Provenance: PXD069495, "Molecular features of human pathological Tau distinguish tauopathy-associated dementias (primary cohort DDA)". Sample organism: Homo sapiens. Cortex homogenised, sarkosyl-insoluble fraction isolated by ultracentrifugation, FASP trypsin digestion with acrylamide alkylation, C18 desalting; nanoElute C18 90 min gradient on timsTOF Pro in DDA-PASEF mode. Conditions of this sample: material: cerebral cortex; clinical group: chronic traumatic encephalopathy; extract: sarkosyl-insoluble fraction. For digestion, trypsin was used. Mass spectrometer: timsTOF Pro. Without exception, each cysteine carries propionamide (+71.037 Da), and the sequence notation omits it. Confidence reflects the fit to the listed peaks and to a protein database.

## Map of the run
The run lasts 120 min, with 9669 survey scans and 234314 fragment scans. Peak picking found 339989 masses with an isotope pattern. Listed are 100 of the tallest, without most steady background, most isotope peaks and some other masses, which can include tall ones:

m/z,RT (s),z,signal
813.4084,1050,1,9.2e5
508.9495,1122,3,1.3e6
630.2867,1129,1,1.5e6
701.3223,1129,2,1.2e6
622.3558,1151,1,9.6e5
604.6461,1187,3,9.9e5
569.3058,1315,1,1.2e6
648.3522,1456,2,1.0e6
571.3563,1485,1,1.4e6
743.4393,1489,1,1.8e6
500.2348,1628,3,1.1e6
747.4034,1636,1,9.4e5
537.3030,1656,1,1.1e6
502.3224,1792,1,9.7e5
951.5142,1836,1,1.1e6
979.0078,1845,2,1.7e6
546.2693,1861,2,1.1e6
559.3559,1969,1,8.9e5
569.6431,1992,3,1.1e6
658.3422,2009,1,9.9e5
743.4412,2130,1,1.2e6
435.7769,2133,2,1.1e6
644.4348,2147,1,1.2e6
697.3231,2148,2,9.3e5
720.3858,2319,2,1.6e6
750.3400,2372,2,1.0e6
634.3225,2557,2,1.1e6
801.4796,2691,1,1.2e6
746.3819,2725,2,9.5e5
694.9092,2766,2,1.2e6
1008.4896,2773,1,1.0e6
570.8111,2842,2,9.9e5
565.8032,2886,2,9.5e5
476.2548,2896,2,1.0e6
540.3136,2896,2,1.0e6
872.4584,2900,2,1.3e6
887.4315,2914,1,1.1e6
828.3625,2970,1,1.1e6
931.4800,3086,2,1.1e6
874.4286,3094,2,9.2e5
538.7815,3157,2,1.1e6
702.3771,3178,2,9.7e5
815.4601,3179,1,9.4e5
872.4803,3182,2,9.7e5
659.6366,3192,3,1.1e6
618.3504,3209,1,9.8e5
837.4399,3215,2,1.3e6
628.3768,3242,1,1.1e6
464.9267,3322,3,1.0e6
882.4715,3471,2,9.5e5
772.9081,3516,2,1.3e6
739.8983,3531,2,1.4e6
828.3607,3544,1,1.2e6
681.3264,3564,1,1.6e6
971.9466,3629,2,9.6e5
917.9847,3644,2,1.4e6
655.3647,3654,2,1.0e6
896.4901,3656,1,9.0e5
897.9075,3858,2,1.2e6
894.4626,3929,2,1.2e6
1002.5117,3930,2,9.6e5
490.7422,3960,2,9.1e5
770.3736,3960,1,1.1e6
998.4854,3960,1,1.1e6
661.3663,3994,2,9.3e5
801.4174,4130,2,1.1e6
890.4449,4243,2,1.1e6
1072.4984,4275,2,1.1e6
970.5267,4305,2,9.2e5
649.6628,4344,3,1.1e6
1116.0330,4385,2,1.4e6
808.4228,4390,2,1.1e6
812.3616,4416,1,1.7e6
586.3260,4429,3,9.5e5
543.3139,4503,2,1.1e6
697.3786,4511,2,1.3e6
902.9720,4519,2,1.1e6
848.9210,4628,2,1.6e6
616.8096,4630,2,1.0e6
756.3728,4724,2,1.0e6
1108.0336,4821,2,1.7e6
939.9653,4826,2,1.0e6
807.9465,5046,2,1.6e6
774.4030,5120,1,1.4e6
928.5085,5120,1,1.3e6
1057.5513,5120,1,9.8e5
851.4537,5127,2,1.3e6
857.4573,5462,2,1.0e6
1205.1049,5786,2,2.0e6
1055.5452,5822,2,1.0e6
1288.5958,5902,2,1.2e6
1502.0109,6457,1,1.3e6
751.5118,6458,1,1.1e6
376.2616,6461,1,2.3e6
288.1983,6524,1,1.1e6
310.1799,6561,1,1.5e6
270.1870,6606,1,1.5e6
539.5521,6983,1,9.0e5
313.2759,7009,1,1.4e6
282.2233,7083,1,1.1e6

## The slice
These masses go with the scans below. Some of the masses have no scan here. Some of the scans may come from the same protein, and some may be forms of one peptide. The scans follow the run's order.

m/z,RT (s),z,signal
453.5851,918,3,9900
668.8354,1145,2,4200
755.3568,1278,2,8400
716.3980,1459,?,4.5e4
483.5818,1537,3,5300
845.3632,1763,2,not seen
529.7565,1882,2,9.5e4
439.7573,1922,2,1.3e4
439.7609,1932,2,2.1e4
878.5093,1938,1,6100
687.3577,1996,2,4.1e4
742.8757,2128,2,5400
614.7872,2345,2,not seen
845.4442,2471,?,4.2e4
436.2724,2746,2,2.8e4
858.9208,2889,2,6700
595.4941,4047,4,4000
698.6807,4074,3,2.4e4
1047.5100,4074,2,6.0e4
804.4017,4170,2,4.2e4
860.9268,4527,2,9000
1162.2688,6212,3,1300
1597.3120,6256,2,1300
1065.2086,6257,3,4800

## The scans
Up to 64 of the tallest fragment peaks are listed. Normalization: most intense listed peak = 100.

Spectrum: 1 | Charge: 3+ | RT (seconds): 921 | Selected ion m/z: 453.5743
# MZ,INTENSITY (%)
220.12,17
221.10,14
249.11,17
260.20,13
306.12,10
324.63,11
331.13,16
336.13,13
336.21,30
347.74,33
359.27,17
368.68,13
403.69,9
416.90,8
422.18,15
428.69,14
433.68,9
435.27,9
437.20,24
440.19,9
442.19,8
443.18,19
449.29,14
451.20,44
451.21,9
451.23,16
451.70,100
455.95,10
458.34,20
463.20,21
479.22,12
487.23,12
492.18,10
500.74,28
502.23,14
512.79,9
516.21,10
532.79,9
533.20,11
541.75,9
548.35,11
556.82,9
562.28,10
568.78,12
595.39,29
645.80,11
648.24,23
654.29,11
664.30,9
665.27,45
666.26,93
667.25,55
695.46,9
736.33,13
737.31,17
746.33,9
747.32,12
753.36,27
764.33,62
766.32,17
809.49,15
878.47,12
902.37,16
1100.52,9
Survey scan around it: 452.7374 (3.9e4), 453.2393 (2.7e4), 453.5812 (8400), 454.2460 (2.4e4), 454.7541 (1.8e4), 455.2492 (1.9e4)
Annotated peaks: y2+ = 260.20, y3+ = 359.27, y5+ = 595.39, y7+ = 809.49, y9++ = 512.79, b4+ = 422.18, b6+ = 665.27, b7+ = 764.33, b8++ = 451.20, b9++ = 500.74, b6-NH3+ = 648.24, b6-NH3++ = 324.63, b7-H2O+ = 746.33, b8-H2O++ = 442.19, int. SQD = 331.13, int. VHV = 336.21, int. HVVL = 449.29, int. DVHV = 451.23
Putative IDs:
1. QHS(-h2o)SQDVHVVLK (confidence 60%)
2. QHSS(-h2o)QDVHVVLK (confidence 20%)
The fragments leave the site open.
From: NSFL1 cofactor p47 (NSFL1C, Q9UNZ2), if the peptide is right

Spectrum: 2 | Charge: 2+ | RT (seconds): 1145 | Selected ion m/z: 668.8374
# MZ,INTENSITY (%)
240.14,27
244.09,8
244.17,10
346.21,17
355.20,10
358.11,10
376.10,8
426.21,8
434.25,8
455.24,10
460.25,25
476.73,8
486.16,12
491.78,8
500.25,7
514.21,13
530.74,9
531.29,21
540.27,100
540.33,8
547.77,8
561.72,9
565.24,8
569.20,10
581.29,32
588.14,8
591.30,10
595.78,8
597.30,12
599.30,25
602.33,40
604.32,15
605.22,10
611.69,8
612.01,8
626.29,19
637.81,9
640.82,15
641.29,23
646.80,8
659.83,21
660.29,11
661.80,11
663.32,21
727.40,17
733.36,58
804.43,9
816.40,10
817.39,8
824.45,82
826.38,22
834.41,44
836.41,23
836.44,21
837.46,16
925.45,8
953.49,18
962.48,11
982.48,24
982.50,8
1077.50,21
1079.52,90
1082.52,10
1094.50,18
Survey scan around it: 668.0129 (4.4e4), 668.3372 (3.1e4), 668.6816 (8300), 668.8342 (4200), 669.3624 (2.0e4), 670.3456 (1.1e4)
Annotated peaks: y5+ = 663.32, y6+ = 826.38, y7+ = 925.45, y8+ = 982.48, y9+ = 1079.52, y9++ = 540.27, y10++ = 604.32, b3+ = 355.20, b2-H2O+ = 240.14, p-H2O++ = 659.83
Putative IDs:
1. EKPGVYTNVCR (confidence 99%)
From: Kallikrein-6 (KLK6, Q92876)
Likely co-fragmented peptide: EMDQTMAANAQK (2+), giving y3+ = 346.21, y4+ = 460.25, y5+ = 531.29, y6+ = 602.33, b5+ = 605.22, y7+ = 733.36, y8+ = 834.41, y9+ = 962.48, y10+ = 1077.50

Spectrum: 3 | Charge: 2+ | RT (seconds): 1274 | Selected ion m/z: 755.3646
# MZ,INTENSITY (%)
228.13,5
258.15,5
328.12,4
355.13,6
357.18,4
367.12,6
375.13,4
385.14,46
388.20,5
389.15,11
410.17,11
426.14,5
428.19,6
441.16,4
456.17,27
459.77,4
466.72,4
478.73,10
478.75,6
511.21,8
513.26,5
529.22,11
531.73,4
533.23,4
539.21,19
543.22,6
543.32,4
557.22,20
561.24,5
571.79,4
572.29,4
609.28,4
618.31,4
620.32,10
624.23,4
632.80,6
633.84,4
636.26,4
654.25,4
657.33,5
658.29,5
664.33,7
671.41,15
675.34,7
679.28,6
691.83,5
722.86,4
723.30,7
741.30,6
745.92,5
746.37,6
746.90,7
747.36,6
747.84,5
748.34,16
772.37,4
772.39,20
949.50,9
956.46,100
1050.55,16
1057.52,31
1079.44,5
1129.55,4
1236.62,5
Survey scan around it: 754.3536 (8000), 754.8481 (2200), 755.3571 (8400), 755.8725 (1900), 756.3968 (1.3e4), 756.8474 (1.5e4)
Annotated peaks: y5+ = 543.32, y6+ = 671.41, y8+ = 949.50, y9+ = 1050.55, y11+ = 1236.62, b3+ = 389.15, b5+ = 561.24, y2-H2O+ = 258.15, b9-NH3++ = 511.21, b11-NH3++ = 609.28, p-H2O++ = 746.37
Putative IDs:
1. VCDATYDKAPVEK (confidence 99%)
From: Protein tyrosine phosphatase type IVA 2 (PTP4A2, Q12974)

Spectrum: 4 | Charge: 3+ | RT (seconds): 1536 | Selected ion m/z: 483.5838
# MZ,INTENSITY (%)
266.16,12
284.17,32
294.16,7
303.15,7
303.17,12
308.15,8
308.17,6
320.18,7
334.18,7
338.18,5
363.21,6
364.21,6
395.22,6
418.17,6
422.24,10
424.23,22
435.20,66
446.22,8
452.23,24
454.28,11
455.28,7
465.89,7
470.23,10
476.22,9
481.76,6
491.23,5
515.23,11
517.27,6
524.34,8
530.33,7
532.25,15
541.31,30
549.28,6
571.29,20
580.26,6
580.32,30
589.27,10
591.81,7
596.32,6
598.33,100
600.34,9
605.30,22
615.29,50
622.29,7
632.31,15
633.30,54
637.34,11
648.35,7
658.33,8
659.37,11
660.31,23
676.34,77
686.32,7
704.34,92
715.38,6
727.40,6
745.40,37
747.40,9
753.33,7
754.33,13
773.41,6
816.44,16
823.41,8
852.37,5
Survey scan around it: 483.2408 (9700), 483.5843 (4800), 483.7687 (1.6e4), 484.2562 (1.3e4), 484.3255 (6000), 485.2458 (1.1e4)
Annotated peaks: y2+ = 284.17, y4+ = 454.28, y5+ = 541.31, y6+ = 598.33, y7+ = 745.40, y8+ = 816.44, b2+ = 320.18, b3+ = 435.20, b4+ = 532.25, b5+ = 633.30, b6+ = 704.34, y2-H2O+ = 266.16, y6-H2O+ = 580.32, y7-H2O+ = 727.40, b2-NH3+ = 303.15, b3-NH3+ = 418.17, b4-NH3+ = 515.23, b5-H2O+ = 615.29, b5-H2O++ = 308.15, b6-H2O+ = 686.32, a5+ = 605.30, a6+ = 676.34, int. GIH = 308.17, int. RDPT = 470.23
Putative IDs:
1. YRDPTAFGSGIHK (confidence 99%)
From: Hyaluronan and proteoglycan link protein 1 (HAPLN1, P10915)

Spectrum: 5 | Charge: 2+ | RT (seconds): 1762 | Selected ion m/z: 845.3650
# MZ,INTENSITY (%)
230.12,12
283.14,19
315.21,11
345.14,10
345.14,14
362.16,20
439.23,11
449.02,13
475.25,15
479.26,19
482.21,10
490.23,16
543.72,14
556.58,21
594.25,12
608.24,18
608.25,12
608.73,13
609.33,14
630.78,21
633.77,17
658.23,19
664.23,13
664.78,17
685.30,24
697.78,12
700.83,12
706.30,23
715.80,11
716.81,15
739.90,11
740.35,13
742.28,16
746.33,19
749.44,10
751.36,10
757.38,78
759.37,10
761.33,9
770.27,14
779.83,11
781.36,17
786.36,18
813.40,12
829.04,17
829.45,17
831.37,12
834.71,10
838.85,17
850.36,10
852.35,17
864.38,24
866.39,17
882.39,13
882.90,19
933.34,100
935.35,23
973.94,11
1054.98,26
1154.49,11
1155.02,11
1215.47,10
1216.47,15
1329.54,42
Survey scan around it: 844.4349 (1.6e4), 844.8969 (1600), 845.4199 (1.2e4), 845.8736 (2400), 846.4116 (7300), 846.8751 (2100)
Annotated peaks: y3+ = 362.16, y4+ = 475.25, y7+ = 757.38, b6+ = 770.27, b7+ = 933.34, b10+ = 1215.47, b10++ = 608.24, b11++ = 664.78, y3-NH3+ = 345.14, y7-NH3+ = 740.35, b12-H2O++ = 706.30, a6+ = 742.28, int. PGQ = 283.14, b10+ isotope = 1216.47
Putative IDs:
1. EECEHAYPGQITQN (confidence 55%)
From: Kallikrein-6 (KLK6, Q92876), if the peptide is right

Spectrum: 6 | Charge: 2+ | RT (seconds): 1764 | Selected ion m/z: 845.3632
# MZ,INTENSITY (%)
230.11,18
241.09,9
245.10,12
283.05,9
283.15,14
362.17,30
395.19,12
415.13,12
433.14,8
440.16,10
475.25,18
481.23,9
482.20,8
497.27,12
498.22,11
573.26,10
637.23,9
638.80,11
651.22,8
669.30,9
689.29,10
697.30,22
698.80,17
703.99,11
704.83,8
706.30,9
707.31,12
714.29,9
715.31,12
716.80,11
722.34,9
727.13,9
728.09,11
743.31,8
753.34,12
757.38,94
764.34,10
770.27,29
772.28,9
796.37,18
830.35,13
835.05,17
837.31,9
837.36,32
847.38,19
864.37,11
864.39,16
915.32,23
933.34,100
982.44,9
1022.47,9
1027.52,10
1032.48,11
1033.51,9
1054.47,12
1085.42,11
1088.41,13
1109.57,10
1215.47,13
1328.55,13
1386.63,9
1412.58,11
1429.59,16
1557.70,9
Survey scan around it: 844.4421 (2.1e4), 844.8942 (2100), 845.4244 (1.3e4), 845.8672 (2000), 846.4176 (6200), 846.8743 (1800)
Annotated peaks: y3+ = 362.17, y4+ = 475.25, y7+ = 757.38, b3+ = 433.14, b6+ = 770.27, b7+ = 933.34, b10+ = 1215.47, b11+ = 1328.55, b12+ = 1429.59, b12++ = 715.31, y12-H2O++ = 707.31, b2-H2O+ = 241.09, b3-H2O+ = 415.13, b7-H2O+ = 915.32, b12-NH3+ = 1412.58, b12-H2O++ = 706.30, int. TQ = 230.11, int. PGQIT = 497.27
Putative IDs:
1. EECEHAYPGQITQN (confidence 85%)
From: Kallikrein-6 (KLK6, Q92876)

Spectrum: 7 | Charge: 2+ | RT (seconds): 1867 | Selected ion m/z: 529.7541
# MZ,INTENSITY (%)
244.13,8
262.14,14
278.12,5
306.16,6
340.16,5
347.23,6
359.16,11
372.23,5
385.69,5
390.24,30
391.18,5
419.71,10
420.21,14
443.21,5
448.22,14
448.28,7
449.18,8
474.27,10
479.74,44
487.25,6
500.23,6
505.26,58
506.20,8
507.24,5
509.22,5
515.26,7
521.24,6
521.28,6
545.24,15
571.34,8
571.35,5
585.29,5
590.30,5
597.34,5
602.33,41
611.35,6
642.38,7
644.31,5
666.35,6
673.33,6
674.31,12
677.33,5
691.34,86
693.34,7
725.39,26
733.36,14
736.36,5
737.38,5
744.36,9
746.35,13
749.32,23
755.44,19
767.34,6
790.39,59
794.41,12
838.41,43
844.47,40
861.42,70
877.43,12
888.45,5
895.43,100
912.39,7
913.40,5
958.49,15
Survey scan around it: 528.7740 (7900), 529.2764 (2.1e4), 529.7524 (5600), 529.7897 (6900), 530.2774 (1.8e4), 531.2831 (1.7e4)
Annotated peaks: y2+ = 262.14, y3+ = 390.24, y4+ = 505.26, y5+ = 691.34, y6+ = 838.41, y6++ = 419.71, y7+ = 895.43, y7++ = 448.22, b7+ = 912.39, y2-H2O+ = 244.13, y3-H2O+ = 372.23, y4-H2O+ = 487.25, y5-H2O+ = 673.33, y5-NH3+ = 674.31, y7-H2O+ = 877.43, p-NH3++ = 521.24, int. DKD = 359.16, int. GFW = 391.18, int. FWD = 449.18, int. GFWD = 506.20, int. WDKD = 545.24
Putative IDs:
1. YGFWDKDK (confidence 99%)
From: Hyaluronan and proteoglycan link protein 1 (HAPLN1, P10915)

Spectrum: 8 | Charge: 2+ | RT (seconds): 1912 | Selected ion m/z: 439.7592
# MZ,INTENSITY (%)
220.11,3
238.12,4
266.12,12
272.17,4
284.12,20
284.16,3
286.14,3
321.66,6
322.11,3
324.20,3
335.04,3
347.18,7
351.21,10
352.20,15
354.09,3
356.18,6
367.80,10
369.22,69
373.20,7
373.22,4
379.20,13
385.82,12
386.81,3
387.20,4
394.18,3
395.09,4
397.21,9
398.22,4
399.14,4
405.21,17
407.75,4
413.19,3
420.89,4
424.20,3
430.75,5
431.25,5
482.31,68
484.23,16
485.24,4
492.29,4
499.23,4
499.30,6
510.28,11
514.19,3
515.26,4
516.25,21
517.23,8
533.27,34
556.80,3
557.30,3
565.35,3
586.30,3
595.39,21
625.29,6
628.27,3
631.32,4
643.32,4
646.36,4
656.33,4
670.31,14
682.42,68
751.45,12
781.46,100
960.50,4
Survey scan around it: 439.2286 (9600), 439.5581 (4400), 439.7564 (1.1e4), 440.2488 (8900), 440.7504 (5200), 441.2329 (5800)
Annotated peaks: y2+ = 272.17, y3+ = 369.22, y4+ = 482.31, y5+ = 595.39, b3+ = 284.12, b4+ = 397.21, b5+ = 510.28, y3-NH3+ = 352.20, b3-H2O+ = 266.12, b4-H2O+ = 379.20, b5-H2O+ = 492.29, p-H2O++ = 430.75, p-NH3++ = 431.25
Putative IDs:
1. DAPLLPPR (confidence 95%)
From: Adhesion G protein-coupled receptor L3 (ADGRL3, Q9HAR2)

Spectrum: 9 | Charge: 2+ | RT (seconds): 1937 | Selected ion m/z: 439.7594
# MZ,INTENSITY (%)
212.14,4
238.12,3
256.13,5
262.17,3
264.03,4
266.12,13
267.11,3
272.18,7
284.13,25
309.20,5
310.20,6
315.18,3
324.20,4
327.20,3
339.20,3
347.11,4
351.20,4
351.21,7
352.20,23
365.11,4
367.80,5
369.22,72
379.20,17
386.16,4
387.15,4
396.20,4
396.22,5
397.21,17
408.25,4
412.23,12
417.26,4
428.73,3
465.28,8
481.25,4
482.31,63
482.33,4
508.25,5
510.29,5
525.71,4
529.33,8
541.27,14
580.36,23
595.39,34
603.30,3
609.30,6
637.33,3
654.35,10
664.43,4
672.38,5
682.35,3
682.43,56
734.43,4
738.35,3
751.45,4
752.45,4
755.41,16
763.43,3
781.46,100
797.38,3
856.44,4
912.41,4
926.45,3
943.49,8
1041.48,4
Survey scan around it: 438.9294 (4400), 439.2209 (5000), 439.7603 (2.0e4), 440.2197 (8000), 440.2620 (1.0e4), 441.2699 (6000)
Same precursor as scan 8 and at about the same time. The peaks in common include scan 8's b3+, b4+, b5+, y2+, y3+, y4+ and y5+.
Annotated peaks: y2+ = 272.18, y3+ = 369.22, y4+ = 482.31, y5+ = 595.39, b3+ = 284.13, b4+ = 397.21, b5+ = 510.29, y3-H2O+ = 351.21, y3-NH3+ = 352.20, y4-NH3+ = 465.28, b3-H2O+ = 266.12, b4-H2O+ = 379.20
Putative IDs:
1. DAPLLPPR (confidence 95%)
From: Adhesion G protein-coupled receptor L3 (ADGRL3, Q9HAR2)

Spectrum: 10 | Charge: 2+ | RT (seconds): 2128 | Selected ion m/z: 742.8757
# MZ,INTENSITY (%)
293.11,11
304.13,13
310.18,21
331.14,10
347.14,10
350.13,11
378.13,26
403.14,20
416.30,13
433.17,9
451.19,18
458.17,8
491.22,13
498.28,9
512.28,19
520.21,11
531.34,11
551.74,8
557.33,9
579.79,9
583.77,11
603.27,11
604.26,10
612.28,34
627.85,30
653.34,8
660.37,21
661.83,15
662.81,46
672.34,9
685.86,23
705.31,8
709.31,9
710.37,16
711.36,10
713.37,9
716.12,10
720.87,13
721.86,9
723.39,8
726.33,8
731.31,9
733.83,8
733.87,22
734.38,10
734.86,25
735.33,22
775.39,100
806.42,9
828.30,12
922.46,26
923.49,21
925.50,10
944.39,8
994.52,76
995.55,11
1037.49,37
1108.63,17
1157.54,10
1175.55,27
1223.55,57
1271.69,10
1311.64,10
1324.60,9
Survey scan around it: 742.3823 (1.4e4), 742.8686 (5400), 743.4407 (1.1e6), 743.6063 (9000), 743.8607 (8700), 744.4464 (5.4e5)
Annotated peaks: y2+ = 310.18, y4+ = 512.28, y6+ = 710.37, y8+ = 923.49, y9+ = 994.52, y11++ = 627.85, b3+ = 378.13, b4+ = 491.22, b11+ = 1175.55, b11-H2O+ = 1157.54, b11-NH3++ = 579.79, a3+ = 350.13, p-H2O++ = 733.87
Putative IDs:
1. DDFIAGRPTTTYK (confidence 99%)
From: Adhesion G protein-coupled receptor L3 (ADGRL3, Q9HAR2)

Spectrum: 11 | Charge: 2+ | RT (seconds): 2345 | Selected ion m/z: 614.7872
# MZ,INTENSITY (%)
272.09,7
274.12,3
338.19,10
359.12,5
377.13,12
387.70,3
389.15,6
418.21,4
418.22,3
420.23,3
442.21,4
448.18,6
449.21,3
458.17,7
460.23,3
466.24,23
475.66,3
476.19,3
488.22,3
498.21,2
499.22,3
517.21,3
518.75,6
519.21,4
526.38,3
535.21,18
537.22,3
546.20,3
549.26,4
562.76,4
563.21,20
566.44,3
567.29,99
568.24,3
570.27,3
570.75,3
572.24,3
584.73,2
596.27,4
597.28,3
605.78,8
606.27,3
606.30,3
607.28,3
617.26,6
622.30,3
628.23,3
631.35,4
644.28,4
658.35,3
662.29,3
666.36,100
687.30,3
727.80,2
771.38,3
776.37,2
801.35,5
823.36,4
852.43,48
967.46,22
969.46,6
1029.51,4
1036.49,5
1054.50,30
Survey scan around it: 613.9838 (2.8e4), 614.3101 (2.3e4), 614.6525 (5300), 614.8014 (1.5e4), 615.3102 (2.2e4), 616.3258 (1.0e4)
Annotated peaks: y2+ = 338.19, y3+ = 466.24, y4+ = 567.29, y5+ = 666.36, y6+ = 852.43, y7+ = 967.46, y8+ = 1054.50, b4+ = 377.13, b5+ = 563.21, y3-NH3+ = 449.21, y6-NH3++ = 418.21, y8-H2O+ = 1036.49, y8-H2O++ = 518.75, y9-NH3++ = 562.76, b4-H2O+ = 359.12, b6-H2O+ = 644.28, a5+ = 535.21, p-H2O++ = 605.78, p-NH3++ = 606.27
Putative IDs:
1. SSSDWVTQYR (confidence 99%)
From: Contactin-associated protein-like 2 (CNTNAP2, Q9UHC6)

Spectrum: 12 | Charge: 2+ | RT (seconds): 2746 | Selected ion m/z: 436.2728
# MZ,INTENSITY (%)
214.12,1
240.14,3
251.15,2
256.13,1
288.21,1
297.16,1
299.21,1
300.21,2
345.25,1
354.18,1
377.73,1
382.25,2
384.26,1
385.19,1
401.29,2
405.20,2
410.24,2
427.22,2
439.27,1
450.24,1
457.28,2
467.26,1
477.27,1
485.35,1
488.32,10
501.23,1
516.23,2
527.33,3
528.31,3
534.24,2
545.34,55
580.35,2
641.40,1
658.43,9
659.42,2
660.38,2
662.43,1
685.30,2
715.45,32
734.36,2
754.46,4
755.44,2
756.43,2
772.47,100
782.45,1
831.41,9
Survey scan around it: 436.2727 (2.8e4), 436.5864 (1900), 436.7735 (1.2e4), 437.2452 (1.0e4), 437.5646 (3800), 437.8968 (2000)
Annotated peaks: none made
Putative IDs: unassigned

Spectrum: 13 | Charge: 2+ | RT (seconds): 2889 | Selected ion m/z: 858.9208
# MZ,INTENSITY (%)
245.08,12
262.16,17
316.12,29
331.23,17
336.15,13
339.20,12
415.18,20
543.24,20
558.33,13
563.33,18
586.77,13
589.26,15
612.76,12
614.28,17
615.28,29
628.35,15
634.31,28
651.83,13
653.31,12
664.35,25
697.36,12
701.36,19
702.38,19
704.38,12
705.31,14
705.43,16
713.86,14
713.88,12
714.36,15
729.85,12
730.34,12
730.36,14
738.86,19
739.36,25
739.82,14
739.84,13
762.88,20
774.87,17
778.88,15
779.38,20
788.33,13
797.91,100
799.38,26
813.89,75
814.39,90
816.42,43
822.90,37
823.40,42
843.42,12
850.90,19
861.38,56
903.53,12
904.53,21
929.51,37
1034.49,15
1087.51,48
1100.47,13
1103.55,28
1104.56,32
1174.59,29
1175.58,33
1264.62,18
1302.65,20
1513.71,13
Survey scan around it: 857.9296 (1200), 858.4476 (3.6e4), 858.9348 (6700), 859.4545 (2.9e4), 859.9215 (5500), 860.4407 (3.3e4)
Annotated peaks: y3+ = 331.23, y7+ = 702.38, y8+ = 816.42, y9+ = 929.51, y10+ = 1103.55, y11+ = 1174.59, y12+ = 1302.65, y12++ = 651.83, y13++ = 701.36, b2+ = 245.08, b3+ = 316.12, b4+ = 415.18, b5+ = 543.24, b6+ = 614.28, b7+ = 788.33, y10+ isotope = 1104.56, y11+ isotope = 1175.58
Putative IDs:
1. DEAVQACLNDGAQIAK (confidence 99%)
From: Hyaluronan and proteoglycan link protein 1 (HAPLN1, P10915)

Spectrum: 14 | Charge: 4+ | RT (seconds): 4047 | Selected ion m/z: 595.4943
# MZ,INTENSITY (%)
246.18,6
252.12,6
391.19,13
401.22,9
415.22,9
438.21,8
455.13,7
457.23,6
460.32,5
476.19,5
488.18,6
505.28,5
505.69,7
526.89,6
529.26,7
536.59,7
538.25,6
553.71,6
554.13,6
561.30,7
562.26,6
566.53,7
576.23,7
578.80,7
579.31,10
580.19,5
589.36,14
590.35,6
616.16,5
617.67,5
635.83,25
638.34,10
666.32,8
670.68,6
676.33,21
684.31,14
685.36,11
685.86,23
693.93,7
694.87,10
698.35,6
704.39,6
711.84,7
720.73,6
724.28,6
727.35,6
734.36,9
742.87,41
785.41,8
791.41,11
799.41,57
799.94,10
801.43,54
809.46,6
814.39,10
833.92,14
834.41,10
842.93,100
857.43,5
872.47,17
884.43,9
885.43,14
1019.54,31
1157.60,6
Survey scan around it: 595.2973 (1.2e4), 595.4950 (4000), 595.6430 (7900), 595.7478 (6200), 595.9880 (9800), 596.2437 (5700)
Annotated peaks: none made
Putative IDs: no peptide assigned
Seems to contain ions of: VSLDVNHFAPDELTVK (3+), giving y2+ = 246.18, b4+ = 415.22, y5+ = 589.36, y6+ = 704.39, y7+ = 801.43, y8+ = 872.47, y9+ = 1019.54

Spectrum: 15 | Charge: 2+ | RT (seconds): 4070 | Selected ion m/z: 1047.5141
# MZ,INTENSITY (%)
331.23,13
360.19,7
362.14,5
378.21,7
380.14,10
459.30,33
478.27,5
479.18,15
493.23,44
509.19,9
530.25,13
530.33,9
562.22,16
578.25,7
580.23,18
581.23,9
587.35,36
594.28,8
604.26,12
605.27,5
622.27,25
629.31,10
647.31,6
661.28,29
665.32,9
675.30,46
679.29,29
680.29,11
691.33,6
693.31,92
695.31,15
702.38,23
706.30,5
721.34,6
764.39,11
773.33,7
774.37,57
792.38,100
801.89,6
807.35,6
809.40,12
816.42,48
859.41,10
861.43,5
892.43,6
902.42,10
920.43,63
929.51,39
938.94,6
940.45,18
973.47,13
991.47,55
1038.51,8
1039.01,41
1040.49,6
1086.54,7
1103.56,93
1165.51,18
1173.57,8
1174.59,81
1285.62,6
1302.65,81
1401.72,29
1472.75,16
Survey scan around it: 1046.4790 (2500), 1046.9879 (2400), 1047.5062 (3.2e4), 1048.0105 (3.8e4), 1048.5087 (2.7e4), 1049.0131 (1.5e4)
Compared with scan 13, this peptide measures about 377.19 Da heavier. Recurring here: that scan's y3+, y7+, y8+, y9+, y10+, y11+ and y12+. Shifted by that mass: that scan's b2+ to 622.27 (b5+ here), b3+ to 693.31 (b6+ here), b4+ to 792.38 (b7+ here), b5+ to 920.43 (b8+ here), b6+ to 991.47 (b9+ here).
Annotated peaks: y3+ = 331.23, y4+ = 459.30, y5+ = 530.33, y6+ = 587.35, y7+ = 702.38, y8+ = 816.42, y9+ = 929.51, y10+ = 1103.56, y11+ = 1174.59, y12+ = 1302.65, y13+ = 1401.72, y14+ = 1472.75, y17++ = 940.45, b3+ = 378.21, b4+ = 493.23, b5+ = 622.27, b6+ = 693.31, b7+ = 792.38, b8+ = 920.43, b9+ = 991.47, b10+ = 1165.51, y10-NH3+ = 1086.54, y12-NH3+ = 1285.62, b3-H2O+ = 360.19, b5-H2O+ = 604.26, b6-H2O+ = 675.30, b7-H2O+ = 774.37, b8-H2O+ = 902.42, b9-H2O+ = 973.47, a6+ = 665.32, a7+ = 764.39, p-H2O++ = 1038.51, p-NH3++ = 1039.01, int. TYD = 380.14, int. YDEA = 479.18, int. TYDE = 509.19
Putative IDs:
1. LTYDEAVQACLNDGAQIAK (confidence 99%)
From: Hyaluronan and proteoglycan link protein 1 (HAPLN1, P10915)

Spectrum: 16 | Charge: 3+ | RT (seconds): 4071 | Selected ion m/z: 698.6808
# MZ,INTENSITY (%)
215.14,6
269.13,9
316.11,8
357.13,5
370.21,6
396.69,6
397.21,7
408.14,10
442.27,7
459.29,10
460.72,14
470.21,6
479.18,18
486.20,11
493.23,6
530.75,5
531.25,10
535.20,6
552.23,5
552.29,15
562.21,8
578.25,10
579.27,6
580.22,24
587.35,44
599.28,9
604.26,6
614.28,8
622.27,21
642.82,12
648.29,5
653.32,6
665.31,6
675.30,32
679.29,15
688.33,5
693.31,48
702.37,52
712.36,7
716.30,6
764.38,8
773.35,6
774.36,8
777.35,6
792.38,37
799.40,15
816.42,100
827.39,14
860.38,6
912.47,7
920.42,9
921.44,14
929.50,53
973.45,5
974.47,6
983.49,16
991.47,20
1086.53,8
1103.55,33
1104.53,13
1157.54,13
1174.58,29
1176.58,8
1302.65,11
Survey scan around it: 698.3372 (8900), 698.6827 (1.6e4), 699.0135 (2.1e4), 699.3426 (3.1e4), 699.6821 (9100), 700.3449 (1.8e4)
The same neutral mass as scan 15, in a different charge state and at about the same time. Recurring here: scan 15's y4+, y6+, y7+, y8+, y9+, y10+, y11+ and y12+.
Annotated peaks: y4+ = 459.29, y6+ = 587.35, y7+ = 702.37, y8+ = 816.42, y9+ = 929.50, y10+ = 1103.55, y11+ = 1174.58, y12+ = 1302.65, b2+ = 215.14, b4+ = 493.23, b5+ = 622.27, b6+ = 693.31, b7+ = 792.38, b8+ = 920.42, b9+ = 991.47, y4-NH3+ = 442.27, y8-NH3+ = 799.40, y9-NH3+ = 912.47, y10-NH3+ = 1086.53, y12-H2O++ = 642.82, b5-H2O+ = 604.26, b6-H2O+ = 675.30, b7-H2O+ = 774.36, b9-H2O+ = 973.45, a6+ = 665.31, a7+ = 764.38, int. DEA = 316.11, int. YDE = 408.14, int. YDEA = 479.18
Putative IDs:
1. LTYDEAVQACLNDGAQIAK (confidence 99%)
From: Hyaluronan and proteoglycan link protein 1 (HAPLN1, P10915)

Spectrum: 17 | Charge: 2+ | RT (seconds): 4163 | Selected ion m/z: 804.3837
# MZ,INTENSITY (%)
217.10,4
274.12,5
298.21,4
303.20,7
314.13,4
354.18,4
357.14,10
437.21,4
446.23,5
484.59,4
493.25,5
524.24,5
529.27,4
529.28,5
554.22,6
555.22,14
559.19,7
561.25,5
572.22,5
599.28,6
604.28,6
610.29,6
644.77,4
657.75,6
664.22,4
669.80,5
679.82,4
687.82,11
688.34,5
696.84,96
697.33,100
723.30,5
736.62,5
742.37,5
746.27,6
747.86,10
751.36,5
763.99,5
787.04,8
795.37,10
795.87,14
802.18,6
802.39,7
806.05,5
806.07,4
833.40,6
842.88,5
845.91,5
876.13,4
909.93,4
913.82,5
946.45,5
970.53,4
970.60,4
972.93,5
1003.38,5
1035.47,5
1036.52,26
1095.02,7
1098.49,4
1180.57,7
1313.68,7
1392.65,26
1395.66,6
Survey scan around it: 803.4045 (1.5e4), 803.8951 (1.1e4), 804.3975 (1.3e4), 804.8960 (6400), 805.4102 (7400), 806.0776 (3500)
Annotated peaks: y3+ = 303.20, y8+ = 1036.52, y10+ = 1180.57, y12+ = 1392.65, y12++ = 696.84, b6+ = 572.22, y12-H2O++ = 687.82, b6-H2O+ = 554.22, b6-NH3+ = 555.22, p-H2O++ = 795.37, p-NH3++ = 795.87, int. PDGS = 357.14, y12++ isotope = 697.33
Putative IDs:
1. NTPDGSPYTWWVGK (confidence 35%)
From: Contactin-associated protein-like 2 (CNTNAP2, Q9UHC6), if the peptide is right

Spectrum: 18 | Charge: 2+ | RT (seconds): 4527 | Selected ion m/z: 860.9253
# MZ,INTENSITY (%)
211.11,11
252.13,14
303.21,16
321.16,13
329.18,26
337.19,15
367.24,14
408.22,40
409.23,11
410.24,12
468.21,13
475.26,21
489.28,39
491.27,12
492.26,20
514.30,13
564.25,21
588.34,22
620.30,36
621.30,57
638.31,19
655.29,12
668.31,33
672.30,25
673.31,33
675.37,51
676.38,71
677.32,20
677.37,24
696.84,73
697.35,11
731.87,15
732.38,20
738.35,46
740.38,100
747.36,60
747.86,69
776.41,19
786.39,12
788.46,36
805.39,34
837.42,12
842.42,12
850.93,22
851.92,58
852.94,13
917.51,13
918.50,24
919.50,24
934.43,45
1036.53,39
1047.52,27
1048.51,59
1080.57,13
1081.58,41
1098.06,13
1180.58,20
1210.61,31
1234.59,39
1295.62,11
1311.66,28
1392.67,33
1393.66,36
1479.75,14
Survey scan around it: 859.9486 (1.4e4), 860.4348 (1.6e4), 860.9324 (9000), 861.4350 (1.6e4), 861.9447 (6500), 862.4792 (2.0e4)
Annotated peaks: y3+ = 303.21, y4+ = 489.28, y5+ = 675.37, y6+ = 776.41, y8+ = 1036.53, y10+ = 1180.58, y11+ = 1295.62, y12+ = 1392.67, y12++ = 696.84, y13++ = 747.36, b3+ = 329.18, y13-H2O++ = 738.35, b2-NH3+ = 211.11, b4-H2O+ = 408.22, p-H2O++ = 851.92, y13++ isotope = 747.86
Putative IDs:
1. LNTPDGSPYTWWVGK (confidence 99%)
From: Contactin-associated protein-like 2 (CNTNAP2, Q9UHC6)

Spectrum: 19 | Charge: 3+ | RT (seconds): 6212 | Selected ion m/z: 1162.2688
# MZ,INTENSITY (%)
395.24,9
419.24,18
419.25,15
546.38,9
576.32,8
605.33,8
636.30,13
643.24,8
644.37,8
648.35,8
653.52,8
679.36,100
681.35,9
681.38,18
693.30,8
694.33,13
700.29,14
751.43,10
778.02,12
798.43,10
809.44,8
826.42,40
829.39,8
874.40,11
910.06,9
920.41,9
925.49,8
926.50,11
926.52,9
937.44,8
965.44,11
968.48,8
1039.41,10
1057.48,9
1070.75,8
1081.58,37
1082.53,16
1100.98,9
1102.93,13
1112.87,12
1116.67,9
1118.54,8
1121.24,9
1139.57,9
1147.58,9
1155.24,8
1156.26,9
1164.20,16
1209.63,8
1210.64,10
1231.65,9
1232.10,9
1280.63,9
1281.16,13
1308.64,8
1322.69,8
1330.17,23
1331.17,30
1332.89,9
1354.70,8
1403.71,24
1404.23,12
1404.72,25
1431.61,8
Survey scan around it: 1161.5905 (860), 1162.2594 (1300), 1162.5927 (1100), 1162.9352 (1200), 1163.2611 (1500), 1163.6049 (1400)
Annotated peaks: y3+ = 419.24, y5+ = 679.36, y6+ = 826.42, y7+ = 925.49, y9+ = 1081.58, y10+ = 1209.63, y10++ = 605.33, b5+ = 694.33, b23++ = 1280.63, b24++ = 1330.17, b25++ = 1403.71, y24-NH3++ = 1331.17, b15-NH3++ = 874.40, p-H2O+++ = 1156.26, y10+ isotope = 1210.64
Putative IDs:
1. YKCEVIEGLEDDTVVVALDLQGVVFPYFPR (confidence 60%)
From: Hyaluronan and proteoglycan link protein 1 (HAPLN1, P10915), if the peptide is right

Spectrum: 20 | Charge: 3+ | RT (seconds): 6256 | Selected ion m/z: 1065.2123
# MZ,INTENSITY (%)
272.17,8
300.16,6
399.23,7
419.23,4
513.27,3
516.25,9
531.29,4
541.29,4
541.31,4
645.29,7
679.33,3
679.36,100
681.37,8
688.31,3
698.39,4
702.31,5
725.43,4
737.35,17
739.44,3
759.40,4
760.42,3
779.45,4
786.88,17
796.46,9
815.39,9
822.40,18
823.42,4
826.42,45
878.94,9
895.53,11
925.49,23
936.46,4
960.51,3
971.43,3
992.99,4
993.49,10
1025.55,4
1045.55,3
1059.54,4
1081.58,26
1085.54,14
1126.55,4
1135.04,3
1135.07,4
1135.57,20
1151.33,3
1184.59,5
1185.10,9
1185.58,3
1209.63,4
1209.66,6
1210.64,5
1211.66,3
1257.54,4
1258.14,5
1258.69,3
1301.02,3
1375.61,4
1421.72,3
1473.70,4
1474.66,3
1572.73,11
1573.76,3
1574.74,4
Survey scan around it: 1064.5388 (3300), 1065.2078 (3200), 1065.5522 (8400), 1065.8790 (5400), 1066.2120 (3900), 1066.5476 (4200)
Annotated peaks: y2+ = 272.17, y3+ = 419.23, y5+ = 679.36, y6+ = 826.42, y7+ = 925.49, y9+ = 1081.58, y9++ = 541.29, y10+ = 1209.63, b4+ = 516.25, b5+ = 645.29, b6+ = 702.31, b7+ = 815.39, b13+ = 1473.70, b14+ = 1572.73, b11-H2O+ = 1257.54, p-NH3+++ = 1059.54, int. IEG = 300.16, y10+ isotope = 1210.64
Putative IDs:
1. CEVIEGLEDDTVVVALDLQGVVFPYFPR (confidence 90%)
From: Hyaluronan and proteoglycan link protein 1 (HAPLN1, P10915)

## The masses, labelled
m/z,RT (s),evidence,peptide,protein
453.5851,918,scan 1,QHS(-h2o)SQDVHVVLK (uncertain),"NSFL1C, if the peptide is right"
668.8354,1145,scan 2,EKPGVYTNVCR,KLK6
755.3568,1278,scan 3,VCDATYDKAPVEK,PTP4A2
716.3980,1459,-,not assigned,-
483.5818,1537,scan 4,YRDPTAFGSGIHK,HAPLN1
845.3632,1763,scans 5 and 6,EECEHAYPGQITQN,KLK6
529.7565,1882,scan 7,YGFWDKDK,HAPLN1
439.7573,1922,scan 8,DAPLLPPR,ADGRL3
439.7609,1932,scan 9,DAPLLPPR,ADGRL3
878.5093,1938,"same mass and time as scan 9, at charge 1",DAPLLPPR,ADGRL3
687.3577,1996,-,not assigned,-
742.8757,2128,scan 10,DDFIAGRPTTTYK,ADGRL3
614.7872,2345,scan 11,SSSDWVTQYR,CNTNAP2
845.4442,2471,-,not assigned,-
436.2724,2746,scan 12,not assigned,-
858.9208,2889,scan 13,DEAVQACLNDGAQIAK,HAPLN1
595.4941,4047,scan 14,not assigned,-
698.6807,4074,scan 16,LTYDEAVQACLNDGAQIAK,HAPLN1
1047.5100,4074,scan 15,LTYDEAVQACLNDGAQIAK,HAPLN1
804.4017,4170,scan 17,NTPDGSPYTWWVGK (only a guess),"CNTNAP2, if the peptide is right"
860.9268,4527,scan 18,LNTPDGSPYTWWVGK,CNTNAP2
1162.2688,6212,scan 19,YKCEVIEGLEDDTVVVALDLQGVVFPYFPR (uncertain),"HAPLN1, if the peptide is right"
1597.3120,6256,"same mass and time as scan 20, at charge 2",CEVIEGLEDDTVVVALDLQGVVFPYFPR,HAPLN1
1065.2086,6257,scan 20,CEVIEGLEDDTVVVALDLQGVVFPYFPR,HAPLN1

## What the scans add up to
- Scans 2 and 6: 2 peptides of Kallikrein-6 (KLK6, Q92876). These scans cover residues 166-179 and 222-232 of its 244 residues. Scan 5 may belong here too.
- Scans 4, 7, 13, 15, 16 and 20: 5 peptides of Hyaluronan and proteoglycan link protein 1 (HAPLN1, P10915). These scans cover residues 64-76, 139-166, 238-245 and 270-288 of its 354 residues. Scan 19 may belong here too.
- Scans 8, 9 and 10: 2 peptides of Adhesion G protein-coupled receptor L3 (ADGRL3, Q9HAR2). These scans cover residues 189-201 and 1304-1311 of its 1447 residues.
- Scans 11 and 18: 2 peptides of Contactin-associated protein-like 2 (CNTNAP2, Q9UHC6). These scans cover residues 105-114 and 696-710 of its 1331 residues. Scan 17 may belong here too.